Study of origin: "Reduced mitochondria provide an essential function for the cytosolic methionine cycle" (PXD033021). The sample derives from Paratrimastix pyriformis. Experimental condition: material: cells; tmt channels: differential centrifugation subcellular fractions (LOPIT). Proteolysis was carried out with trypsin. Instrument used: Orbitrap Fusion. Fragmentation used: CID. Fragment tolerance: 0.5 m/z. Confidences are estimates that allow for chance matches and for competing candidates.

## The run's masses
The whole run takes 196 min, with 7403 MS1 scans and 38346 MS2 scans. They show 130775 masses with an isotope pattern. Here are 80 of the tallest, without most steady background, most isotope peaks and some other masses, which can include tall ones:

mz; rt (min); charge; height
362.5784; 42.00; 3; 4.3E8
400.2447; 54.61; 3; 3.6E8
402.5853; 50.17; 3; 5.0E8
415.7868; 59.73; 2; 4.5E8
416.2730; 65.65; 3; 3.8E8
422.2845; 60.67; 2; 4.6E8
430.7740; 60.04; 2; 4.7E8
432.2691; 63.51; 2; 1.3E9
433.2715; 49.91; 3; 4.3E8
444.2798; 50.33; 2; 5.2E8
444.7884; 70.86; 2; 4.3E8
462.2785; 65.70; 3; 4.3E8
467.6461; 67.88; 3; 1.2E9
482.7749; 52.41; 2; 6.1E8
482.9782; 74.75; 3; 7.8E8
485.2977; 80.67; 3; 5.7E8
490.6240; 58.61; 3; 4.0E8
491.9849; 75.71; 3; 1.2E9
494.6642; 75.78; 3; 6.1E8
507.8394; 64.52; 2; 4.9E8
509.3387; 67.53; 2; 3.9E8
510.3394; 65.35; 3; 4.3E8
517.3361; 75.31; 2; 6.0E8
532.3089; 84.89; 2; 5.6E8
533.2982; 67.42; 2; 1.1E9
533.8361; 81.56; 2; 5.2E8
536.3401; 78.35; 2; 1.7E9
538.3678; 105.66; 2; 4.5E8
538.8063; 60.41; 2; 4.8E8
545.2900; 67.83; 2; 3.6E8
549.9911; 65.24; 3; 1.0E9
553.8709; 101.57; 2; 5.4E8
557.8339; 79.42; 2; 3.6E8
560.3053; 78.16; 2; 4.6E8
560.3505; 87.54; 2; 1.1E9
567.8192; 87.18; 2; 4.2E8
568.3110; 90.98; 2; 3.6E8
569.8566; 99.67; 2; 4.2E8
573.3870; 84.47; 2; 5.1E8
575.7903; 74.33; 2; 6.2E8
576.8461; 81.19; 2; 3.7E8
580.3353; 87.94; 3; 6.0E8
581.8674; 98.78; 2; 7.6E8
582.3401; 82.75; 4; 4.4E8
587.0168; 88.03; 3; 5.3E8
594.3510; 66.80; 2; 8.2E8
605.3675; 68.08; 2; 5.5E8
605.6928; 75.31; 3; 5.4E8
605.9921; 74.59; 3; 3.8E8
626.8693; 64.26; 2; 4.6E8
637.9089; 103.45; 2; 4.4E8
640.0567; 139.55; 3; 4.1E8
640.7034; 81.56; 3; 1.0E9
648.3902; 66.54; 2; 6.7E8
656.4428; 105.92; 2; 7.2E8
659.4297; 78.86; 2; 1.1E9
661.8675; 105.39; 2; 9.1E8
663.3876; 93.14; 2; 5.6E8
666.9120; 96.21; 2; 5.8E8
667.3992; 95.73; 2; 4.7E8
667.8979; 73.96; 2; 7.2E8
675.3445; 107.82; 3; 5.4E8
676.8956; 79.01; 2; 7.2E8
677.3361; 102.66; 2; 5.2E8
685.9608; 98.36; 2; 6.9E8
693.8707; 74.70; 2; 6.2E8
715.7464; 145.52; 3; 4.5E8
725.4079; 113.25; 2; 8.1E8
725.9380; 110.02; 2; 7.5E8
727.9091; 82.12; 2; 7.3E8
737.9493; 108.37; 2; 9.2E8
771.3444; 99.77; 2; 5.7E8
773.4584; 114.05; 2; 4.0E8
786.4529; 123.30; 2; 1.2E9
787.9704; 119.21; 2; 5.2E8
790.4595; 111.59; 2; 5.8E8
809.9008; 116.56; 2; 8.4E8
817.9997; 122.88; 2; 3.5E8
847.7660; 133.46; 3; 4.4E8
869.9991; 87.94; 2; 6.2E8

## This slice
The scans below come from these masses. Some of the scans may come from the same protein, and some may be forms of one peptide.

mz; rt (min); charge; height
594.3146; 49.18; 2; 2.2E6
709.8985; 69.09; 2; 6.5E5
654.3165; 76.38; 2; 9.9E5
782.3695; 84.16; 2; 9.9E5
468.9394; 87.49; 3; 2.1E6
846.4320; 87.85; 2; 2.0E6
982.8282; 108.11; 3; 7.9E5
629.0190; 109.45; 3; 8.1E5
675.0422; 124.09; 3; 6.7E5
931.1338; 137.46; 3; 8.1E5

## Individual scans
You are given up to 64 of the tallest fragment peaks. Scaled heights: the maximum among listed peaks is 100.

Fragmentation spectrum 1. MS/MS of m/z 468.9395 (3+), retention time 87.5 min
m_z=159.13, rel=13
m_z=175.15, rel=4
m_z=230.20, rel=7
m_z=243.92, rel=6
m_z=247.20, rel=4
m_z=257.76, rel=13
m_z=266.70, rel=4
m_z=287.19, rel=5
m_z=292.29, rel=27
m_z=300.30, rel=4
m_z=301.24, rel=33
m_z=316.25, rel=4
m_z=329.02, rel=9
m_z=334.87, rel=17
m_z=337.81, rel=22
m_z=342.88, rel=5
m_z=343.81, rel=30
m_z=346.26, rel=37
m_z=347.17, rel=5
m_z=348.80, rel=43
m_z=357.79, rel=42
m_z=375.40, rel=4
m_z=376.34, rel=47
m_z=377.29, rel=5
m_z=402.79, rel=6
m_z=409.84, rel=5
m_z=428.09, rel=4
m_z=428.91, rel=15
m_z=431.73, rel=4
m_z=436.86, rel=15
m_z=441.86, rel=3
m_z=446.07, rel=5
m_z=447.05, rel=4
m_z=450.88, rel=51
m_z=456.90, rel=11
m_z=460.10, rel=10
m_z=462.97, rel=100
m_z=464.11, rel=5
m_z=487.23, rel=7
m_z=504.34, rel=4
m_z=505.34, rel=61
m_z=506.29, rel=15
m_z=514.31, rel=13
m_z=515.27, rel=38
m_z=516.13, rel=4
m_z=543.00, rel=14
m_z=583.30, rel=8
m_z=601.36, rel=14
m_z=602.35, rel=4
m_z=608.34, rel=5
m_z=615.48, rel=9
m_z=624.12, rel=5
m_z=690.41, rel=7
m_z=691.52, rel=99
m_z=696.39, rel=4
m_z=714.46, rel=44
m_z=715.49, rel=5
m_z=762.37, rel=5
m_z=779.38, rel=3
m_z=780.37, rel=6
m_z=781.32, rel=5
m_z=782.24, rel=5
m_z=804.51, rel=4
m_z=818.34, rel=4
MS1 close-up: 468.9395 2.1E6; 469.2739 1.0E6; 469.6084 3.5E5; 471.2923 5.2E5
Peak assignments: 376.34 [y1], 505.34 [y2], 691.52 [y3], 346.26 [y3++], 804.51 [y4], 402.79 [y4++], 343.81 [y6+++], 514.31 [b2], 257.76 [b2++], 601.36 [b3], 301.24 [b3++], 714.46 [b4], 357.79 [b4++], 450.88 [b5++], 583.30 [b3-H2O], 696.39 [b4-H2O], 348.80 [b4-H2O++], 515.27 [b6++ or y6++], 462.97 [precursor-H2O+++], 159.13 [W immonium], 506.29 [y2 iso1], 602.35 [b3 iso1], 715.49 [b4 iso1]
Possible identities: {"[TMT6plex]-FHSLWEK[TMT6plex]": 0.99}

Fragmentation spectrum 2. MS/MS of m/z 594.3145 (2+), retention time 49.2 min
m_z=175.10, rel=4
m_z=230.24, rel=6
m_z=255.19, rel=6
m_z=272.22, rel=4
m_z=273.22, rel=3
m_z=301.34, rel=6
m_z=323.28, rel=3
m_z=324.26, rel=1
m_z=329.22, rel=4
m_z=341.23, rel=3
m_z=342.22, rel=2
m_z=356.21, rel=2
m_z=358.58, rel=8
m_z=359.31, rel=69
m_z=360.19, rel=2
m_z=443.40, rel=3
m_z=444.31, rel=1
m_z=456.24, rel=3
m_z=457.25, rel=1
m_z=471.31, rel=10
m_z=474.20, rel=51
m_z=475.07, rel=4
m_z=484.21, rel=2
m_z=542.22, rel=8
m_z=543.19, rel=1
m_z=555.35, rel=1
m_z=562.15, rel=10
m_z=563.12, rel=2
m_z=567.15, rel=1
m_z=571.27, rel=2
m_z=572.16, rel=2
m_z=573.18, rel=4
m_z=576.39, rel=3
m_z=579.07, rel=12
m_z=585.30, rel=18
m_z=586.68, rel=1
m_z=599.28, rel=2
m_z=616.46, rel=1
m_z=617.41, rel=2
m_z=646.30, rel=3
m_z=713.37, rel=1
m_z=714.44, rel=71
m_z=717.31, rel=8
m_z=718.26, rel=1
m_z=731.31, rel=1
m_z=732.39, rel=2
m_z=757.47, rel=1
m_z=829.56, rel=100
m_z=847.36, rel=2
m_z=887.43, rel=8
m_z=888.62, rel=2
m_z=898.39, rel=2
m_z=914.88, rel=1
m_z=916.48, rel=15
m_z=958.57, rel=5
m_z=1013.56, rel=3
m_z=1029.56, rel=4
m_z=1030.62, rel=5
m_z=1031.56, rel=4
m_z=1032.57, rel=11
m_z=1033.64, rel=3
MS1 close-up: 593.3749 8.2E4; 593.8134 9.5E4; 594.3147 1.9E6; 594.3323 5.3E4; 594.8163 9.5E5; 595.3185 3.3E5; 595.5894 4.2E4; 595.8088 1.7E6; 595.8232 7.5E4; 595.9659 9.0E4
Peak assignments: 175.10 [y1], 272.22 [y2], 474.20 [y4], 646.30 [y6], 717.31 [y7], 887.43 [y9], 301.34 [b1], 471.31 [b3], 542.22 [b4], 714.44 [b6], 829.56 [b7], 916.48 [b8], 1013.56 [b9], 255.19 [y2-NH3], 456.24 [y4-H2O], 898.39 [b8-H2O], 443.40 [a3], 359.31 [y3 or y7++], 585.30 [precursor-H2O++], 475.07 [y4 iso1], 543.19 [b4 iso1], 718.26 [y7 iso1], 888.62 [y9 iso1]
Possible identities: {"[TMT6plex]-AGLAGDDSPR": 0.99}

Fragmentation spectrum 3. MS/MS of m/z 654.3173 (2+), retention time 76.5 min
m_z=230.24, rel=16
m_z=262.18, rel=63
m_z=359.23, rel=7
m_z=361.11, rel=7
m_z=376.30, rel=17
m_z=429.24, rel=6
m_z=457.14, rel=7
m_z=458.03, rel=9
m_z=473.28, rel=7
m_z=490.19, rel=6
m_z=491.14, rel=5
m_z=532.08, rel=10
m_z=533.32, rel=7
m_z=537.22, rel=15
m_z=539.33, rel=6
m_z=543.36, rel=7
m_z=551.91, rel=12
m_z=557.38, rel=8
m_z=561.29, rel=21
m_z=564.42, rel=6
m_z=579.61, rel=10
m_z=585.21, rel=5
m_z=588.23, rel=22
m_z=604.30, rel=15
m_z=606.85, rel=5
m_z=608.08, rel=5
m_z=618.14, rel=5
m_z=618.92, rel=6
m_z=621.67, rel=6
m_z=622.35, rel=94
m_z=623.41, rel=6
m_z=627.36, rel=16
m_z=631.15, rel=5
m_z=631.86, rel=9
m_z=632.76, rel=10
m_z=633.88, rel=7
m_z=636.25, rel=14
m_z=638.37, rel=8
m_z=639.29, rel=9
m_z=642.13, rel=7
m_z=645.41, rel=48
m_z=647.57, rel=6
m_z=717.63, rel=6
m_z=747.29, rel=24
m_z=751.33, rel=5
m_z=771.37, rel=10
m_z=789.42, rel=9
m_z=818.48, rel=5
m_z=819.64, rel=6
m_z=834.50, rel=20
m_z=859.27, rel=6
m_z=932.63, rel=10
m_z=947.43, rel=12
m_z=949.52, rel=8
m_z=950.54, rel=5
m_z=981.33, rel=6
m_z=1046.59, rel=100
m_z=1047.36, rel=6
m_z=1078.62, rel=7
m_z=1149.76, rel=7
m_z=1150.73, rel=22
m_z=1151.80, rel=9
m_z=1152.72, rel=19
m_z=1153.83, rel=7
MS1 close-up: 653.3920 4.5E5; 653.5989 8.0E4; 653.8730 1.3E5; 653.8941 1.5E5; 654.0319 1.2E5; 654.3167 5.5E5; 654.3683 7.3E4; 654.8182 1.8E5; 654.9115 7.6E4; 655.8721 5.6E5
Peak assignments: 262.18 [y2], 947.43 [y8], 361.11 [b1], 834.50 [b5], 1046.59 [b7], 359.23 [y3-H2O], 457.14 [y4-NH3], 561.29 [y5 or b3], 747.29 [y6 or b4], 645.41 [precursor-H2O++]
Possible identities: {"[TMT6plex]-MAEWSPDSR": 0.95}

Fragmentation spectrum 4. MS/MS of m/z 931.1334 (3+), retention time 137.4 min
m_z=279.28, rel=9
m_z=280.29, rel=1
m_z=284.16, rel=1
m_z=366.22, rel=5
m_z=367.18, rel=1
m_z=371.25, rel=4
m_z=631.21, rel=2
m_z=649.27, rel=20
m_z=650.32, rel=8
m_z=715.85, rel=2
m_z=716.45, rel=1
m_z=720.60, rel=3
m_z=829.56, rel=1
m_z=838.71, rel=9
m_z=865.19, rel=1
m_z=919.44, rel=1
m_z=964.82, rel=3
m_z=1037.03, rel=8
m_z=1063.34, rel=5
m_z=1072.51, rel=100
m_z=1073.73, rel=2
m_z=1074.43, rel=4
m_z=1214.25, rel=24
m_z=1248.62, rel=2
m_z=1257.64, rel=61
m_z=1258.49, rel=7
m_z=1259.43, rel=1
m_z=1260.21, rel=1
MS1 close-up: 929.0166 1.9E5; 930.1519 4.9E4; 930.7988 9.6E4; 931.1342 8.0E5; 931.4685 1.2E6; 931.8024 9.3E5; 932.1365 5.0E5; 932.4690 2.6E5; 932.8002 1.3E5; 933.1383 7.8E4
Peak assignments: -
Possible identities: none found

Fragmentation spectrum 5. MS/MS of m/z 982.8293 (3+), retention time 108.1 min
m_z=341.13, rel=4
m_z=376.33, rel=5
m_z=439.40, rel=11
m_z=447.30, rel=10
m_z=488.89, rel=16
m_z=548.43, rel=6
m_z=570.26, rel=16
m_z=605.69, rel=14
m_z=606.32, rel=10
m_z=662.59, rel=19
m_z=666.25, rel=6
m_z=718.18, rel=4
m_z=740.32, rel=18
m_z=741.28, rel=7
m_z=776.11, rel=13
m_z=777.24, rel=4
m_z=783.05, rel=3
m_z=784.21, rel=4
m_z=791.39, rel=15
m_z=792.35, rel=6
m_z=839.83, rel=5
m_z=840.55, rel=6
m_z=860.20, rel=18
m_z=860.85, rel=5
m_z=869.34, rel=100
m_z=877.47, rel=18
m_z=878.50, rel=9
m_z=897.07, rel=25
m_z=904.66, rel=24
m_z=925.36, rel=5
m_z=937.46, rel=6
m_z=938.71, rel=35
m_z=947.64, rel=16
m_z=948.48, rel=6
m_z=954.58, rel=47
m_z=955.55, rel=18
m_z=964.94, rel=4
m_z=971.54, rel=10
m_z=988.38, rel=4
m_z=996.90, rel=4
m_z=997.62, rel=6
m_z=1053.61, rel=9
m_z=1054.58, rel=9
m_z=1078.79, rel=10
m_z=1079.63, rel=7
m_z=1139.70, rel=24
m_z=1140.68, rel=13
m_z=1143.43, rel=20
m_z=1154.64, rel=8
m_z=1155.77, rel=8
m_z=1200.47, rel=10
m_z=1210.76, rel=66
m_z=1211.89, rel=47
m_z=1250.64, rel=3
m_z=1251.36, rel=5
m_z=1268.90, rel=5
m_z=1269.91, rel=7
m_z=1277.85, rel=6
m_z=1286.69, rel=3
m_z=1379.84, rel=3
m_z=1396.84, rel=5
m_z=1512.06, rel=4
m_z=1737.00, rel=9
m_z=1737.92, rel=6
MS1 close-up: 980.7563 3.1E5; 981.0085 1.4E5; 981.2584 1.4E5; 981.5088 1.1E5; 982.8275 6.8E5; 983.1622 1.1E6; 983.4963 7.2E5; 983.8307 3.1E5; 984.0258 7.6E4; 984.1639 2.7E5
Peak assignments: 376.33 [y1], 447.30 [y2], 548.43 [y3], 662.59 [y4], 791.39 [y5], 954.58 [y6], 1053.61 [y7], 1154.64 [y8], 1268.90 [y9], 1396.84 [y10], 1512.06 [y11], 1737.00 [y14], 869.34 [y14++], 904.66 [y15++], 740.32 [b4], 877.47 [b5], 439.40 [b5++], 488.89 [b6++], 1139.70 [b7], 570.26 [b7++], 1210.76 [b8], 605.69 [b8++], 776.11 [b12++], 839.83 [b13++], 897.07 [b14++], 947.64 [b15++], 996.90 [b16++], 1078.79 [b17++], 1143.43 [b18++], 1200.47 [b19++], 937.46 [y6-NH3], 1379.84 [y10-NH3], 783.05 [y12-H2O++], 860.20 [y14-H2O++], 938.71 [b15-H2O++], 741.28 [b4 iso1], 792.35 [y5 iso1], 878.50 [b5 iso1], 955.55 [y6 iso1], 1140.68 [b7 iso1], 1211.89 [b8 iso1], 1737.92 [y14 iso1]
Possible identities: {"[TMT6plex]-FTFDHVYAPGADQNTVYENTAK[TMT6plex]": 0.99}

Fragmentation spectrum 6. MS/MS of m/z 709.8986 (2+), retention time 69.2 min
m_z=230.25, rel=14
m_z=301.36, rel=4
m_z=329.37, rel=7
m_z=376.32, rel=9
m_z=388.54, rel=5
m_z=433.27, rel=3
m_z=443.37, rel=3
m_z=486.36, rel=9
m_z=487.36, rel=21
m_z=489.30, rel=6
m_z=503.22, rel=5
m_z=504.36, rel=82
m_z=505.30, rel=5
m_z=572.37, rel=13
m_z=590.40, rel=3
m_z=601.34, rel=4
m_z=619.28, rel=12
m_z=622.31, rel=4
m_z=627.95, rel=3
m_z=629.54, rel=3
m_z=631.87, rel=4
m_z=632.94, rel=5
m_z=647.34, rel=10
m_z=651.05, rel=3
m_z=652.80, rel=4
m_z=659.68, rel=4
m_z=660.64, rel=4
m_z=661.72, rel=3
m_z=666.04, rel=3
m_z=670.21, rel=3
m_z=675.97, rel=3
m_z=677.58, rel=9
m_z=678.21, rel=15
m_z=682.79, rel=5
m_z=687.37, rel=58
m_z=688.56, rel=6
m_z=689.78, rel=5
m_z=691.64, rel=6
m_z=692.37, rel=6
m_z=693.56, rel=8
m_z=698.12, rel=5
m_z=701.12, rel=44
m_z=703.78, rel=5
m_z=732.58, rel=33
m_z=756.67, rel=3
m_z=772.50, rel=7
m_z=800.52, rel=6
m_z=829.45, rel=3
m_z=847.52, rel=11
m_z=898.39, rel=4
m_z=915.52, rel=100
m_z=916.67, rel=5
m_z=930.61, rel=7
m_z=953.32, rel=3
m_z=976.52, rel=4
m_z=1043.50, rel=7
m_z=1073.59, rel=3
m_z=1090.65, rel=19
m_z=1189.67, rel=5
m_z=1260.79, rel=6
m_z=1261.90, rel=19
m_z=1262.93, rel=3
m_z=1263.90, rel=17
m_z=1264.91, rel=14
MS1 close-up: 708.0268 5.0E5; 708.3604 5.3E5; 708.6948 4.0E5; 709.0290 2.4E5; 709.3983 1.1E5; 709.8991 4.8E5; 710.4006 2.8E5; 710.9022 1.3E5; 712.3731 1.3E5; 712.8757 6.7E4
Peak assignments: 376.32 [y1], 504.36 [y2], 619.28 [y3], 732.58 [y4], 847.52 [y5], 976.52 [y6], 1090.65 [y7], 329.37 [b1], 443.37 [b2], 572.37 [b3], 687.37 [b4], 800.52 [b5], 915.52 [b6], 1043.50 [b7], 486.36 [y2-H2O], 487.36 [y2-NH3], 601.34 [y3-H2O], 829.45 [y5-H2O], 1073.59 [y7-NH3], 898.39 [b6-NH3], 301.36 [a1], 772.50 [a5], 701.12 [precursor-H2O++], 505.30 [y2 iso1], 688.56 [b4 iso1], 916.67 [b6 iso1]
Possible identities: {"[TMT6plex]-VNEDLDQK[TMT6plex]": 0.99}

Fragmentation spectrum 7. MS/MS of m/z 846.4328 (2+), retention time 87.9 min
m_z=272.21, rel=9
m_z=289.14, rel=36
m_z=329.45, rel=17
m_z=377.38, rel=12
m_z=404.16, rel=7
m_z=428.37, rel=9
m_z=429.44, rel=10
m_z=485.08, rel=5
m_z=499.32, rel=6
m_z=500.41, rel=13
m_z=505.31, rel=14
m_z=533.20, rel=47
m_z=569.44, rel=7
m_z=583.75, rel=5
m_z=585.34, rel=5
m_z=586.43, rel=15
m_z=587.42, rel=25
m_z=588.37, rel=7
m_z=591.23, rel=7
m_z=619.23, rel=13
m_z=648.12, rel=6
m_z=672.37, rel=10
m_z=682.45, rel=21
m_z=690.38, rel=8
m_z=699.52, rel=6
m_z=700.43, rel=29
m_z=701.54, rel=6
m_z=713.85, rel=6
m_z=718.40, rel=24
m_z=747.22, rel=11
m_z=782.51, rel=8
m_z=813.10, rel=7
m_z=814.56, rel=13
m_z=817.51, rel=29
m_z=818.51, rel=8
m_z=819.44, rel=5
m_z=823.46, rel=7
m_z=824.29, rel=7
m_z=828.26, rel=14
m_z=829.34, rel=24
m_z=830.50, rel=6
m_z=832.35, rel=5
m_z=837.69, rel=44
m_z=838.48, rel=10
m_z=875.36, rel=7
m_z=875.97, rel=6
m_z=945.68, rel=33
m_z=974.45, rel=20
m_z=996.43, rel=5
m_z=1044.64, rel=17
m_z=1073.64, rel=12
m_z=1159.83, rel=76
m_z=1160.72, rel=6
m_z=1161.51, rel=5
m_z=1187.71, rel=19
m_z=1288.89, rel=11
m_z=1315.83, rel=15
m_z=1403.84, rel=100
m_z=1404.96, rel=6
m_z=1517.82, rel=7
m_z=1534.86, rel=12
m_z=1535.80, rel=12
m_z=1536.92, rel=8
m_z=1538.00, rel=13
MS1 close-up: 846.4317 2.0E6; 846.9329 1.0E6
Peak assignments: 289.14 [y2], 404.16 [y3], 533.20 [y4], 648.12 [y5], 747.22 [y6], 875.36 [y7], 974.45 [y8], 1073.64 [y9], 1187.71 [y10], 1315.83 [y11], 377.38 [b1], 505.31 [b2], 619.23 [b3], 718.40 [b4], 817.51 [b5], 945.68 [b6], 1044.64 [b7], 1159.83 [b8], 1288.89 [b9], 1403.84 [b10], 1517.82 [b11], 272.21 [y2-NH3], 429.44 [y7-H2O++], 585.34 [y10-H2O++], 700.43 [b4-H2O], 591.23 [a3], 690.38 [a4], 837.69 [precursor-H2O++], 818.51 [b5 iso1], 1160.72 [b8 iso1], 1404.96 [b10 iso1]
Possible identities: {"[TMT6plex]-FQNVVQVDEDNR": 0.99}

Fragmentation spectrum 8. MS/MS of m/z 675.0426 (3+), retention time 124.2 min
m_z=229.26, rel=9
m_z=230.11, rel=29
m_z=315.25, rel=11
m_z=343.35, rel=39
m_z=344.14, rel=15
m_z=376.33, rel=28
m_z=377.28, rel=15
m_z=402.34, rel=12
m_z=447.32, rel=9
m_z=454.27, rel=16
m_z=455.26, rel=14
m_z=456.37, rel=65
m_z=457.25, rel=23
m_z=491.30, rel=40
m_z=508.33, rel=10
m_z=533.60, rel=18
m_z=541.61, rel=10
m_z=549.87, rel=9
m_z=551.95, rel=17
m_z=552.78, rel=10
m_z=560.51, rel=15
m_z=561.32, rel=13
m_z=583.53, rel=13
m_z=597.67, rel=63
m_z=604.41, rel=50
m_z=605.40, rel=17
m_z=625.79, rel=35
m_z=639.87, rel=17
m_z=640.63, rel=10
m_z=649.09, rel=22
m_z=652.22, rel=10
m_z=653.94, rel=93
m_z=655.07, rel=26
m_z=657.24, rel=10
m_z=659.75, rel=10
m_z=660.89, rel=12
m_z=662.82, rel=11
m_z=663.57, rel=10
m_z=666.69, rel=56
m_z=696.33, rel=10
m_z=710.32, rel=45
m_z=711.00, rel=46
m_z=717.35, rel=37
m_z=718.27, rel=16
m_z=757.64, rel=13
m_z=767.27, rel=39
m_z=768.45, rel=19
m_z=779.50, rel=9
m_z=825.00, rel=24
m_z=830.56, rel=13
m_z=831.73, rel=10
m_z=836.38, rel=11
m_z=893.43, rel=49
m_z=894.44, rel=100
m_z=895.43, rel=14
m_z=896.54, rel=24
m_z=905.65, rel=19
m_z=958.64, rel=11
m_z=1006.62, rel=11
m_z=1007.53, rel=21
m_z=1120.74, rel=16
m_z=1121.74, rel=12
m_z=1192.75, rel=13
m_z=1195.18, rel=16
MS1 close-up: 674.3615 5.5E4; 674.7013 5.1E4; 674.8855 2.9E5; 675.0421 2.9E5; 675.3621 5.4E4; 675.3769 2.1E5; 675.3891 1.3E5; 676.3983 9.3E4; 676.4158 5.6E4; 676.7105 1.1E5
Peak assignments: 376.33 [y1], 491.30 [y2], 604.41 [y3], 717.35 [y4], 830.56 [y5], 958.64 [y6], 508.33 [b2], 533.60 [b6++], 597.67 [b7++], 653.94 [b8++], 710.32 [b9++], 767.27 [b10++], 605.40 [y3 iso1], 718.27 [y4 iso1]
Possible identities: {"[TMT6plex]-YDFLHC[Carbamidomethyl]QLLIDK[TMT6plex]": 0.99}

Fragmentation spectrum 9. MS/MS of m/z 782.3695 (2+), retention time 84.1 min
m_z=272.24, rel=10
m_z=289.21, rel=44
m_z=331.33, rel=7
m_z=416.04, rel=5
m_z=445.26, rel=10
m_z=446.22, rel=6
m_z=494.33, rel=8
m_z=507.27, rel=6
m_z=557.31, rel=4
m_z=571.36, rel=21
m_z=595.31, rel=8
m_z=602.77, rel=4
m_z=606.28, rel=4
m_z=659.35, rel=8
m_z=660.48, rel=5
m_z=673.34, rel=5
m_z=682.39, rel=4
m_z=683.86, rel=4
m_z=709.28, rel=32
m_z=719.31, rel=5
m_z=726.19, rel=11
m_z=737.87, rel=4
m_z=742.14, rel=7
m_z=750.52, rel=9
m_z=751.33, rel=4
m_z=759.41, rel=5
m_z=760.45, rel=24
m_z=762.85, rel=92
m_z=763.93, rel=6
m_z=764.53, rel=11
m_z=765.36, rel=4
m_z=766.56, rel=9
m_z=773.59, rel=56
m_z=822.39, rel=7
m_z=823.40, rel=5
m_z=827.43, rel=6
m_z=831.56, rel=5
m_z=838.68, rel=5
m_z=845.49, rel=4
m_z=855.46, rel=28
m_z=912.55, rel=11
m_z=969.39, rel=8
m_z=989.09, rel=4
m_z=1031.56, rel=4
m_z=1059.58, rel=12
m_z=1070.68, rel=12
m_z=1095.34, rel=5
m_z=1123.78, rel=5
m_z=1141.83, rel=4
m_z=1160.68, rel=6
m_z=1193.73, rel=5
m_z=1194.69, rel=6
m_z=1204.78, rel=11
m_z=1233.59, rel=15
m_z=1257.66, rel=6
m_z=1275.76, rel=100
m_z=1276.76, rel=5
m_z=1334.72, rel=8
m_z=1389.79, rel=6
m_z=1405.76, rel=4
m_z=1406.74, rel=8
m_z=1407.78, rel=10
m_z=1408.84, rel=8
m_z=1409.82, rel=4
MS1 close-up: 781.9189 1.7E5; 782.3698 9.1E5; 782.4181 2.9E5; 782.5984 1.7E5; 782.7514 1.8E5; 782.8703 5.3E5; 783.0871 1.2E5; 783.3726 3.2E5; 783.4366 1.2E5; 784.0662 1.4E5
Peak assignments: 289.21 [y2], 709.28 [y6], 969.39 [y8], 1070.68 [y9], 1233.59 [y10], 331.33 [b1], 494.33 [b2], 595.31 [b3], 726.19 [b4], 855.46 [b5], 912.55 [b6], 1059.58 [b7], 1160.68 [b8], 1275.76 [b9], 1389.79 [b10], 272.24 [y2-NH3], 1257.66 [b9-H2O], 827.43 [a5], 1031.56 [a7], 773.59 [precursor-H2O++], 1276.76 [b9 iso1]
Possible identities: {"[TMT6plex]-TYTMEGFTDNR": 0.99}

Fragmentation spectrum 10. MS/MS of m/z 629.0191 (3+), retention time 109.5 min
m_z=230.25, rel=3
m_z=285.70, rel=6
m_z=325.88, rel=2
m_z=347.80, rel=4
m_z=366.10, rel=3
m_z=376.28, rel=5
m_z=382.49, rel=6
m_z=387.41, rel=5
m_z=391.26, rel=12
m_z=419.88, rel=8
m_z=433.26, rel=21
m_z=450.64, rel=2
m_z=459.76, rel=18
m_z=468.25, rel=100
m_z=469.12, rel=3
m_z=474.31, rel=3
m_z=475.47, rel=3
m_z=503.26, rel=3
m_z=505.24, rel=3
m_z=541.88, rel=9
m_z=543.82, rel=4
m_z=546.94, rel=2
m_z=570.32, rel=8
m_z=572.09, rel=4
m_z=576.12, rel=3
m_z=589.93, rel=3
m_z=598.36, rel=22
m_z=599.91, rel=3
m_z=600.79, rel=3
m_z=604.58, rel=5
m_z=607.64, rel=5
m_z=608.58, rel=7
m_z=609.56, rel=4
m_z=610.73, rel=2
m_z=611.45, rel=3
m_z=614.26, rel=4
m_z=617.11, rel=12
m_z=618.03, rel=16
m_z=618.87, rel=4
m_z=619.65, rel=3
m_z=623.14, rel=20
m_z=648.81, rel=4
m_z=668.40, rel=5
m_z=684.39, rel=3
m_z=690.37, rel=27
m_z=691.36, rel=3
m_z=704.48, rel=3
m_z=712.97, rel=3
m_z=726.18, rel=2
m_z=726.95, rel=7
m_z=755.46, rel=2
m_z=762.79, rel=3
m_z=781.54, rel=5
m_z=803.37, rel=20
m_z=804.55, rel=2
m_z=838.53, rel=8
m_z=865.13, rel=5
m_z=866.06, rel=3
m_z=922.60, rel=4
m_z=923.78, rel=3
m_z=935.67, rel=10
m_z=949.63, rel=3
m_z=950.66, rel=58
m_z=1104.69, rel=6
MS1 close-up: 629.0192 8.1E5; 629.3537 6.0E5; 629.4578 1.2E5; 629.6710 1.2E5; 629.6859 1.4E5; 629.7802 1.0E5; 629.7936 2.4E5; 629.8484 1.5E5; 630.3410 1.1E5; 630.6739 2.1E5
Peak assignments: 376.28 [y1], 433.26 [y2], 570.32 [y3], 684.39 [y4], 781.54 [y5], 391.26 [y5++], 838.53 [y6], 419.88 [y6++], 935.67 [y7], 468.25 [y7++], 541.88 [y8++], 598.36 [y9++], 474.31 [b2], 690.37 [b4], 803.37 [b5], 950.66 [b6], 1104.69 [b8], 726.95 [b11++], 755.46 [b12++], 459.76 [y7-NH3++ or y7-H2O++], 623.14 [precursor-H2O+++], 691.36 [b4 iso1], 804.55 [b5 iso1]
Possible identities: {"[TMT6plex]-MLTDLFPGPNHGK[TMT6plex]": 0.99}

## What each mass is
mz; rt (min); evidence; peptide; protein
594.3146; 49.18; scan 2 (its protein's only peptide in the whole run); [TMT6plex]-AGLAGDDSPR; Actin (A0ABQ8UWP3) (rests on one peptide)
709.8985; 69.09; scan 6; [TMT6plex]-VNEDLDQK[TMT6plex]; Kinesin-II 85 kDa subunit (A0ABQ8UGW7)
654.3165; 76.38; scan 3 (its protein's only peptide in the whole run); [TMT6plex]-MAEWSPDSR; WD-repeat protein (A0ABQ8UGU7) (rests on one peptide)
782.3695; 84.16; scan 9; [TMT6plex]-TYTMEGFTDNR; Kinesin-II 85 kDa subunit (A0ABQ8UGW7)
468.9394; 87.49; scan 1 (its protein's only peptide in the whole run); [TMT6plex]-FHSLWEK[TMT6plex]; Mannosyltransferase (A0ABQ8UPK8) (rests on one peptide)
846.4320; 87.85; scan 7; [TMT6plex]-FQNVVQVDEDNR; Kinesin-II 85 kDa subunit (A0ABQ8UGW7)
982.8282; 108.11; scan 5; [TMT6plex]-FTFDHVYAPGADQNTVYENTAK[TMT6plex]; Kinesin-II 85 kDa subunit (A0ABQ8UGW7)
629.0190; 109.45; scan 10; [TMT6plex]-MLTDLFPGPNHGK[TMT6plex]; Serine/threonine-protein kinase EDR1 (A0ABQ8UST4)
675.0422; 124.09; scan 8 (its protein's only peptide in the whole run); [TMT6plex]-YDFLHC[Carbamidomethyl]QLLIDK[TMT6plex]; Polymerase nucleotidyl transferase domain-containing protein (A0ABQ8UGQ6) (rests on one peptide)
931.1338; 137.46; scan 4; not assigned; -

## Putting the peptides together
- Scans 5, 6, 7 and 9: 4 peptides of Kinesin-II 85 kDa subunit (PAPYR_5691, A0ABQ8UGW7). These scans cover residues 104-115, 141-162, 187-197 and 434-441 of its 1355 residues.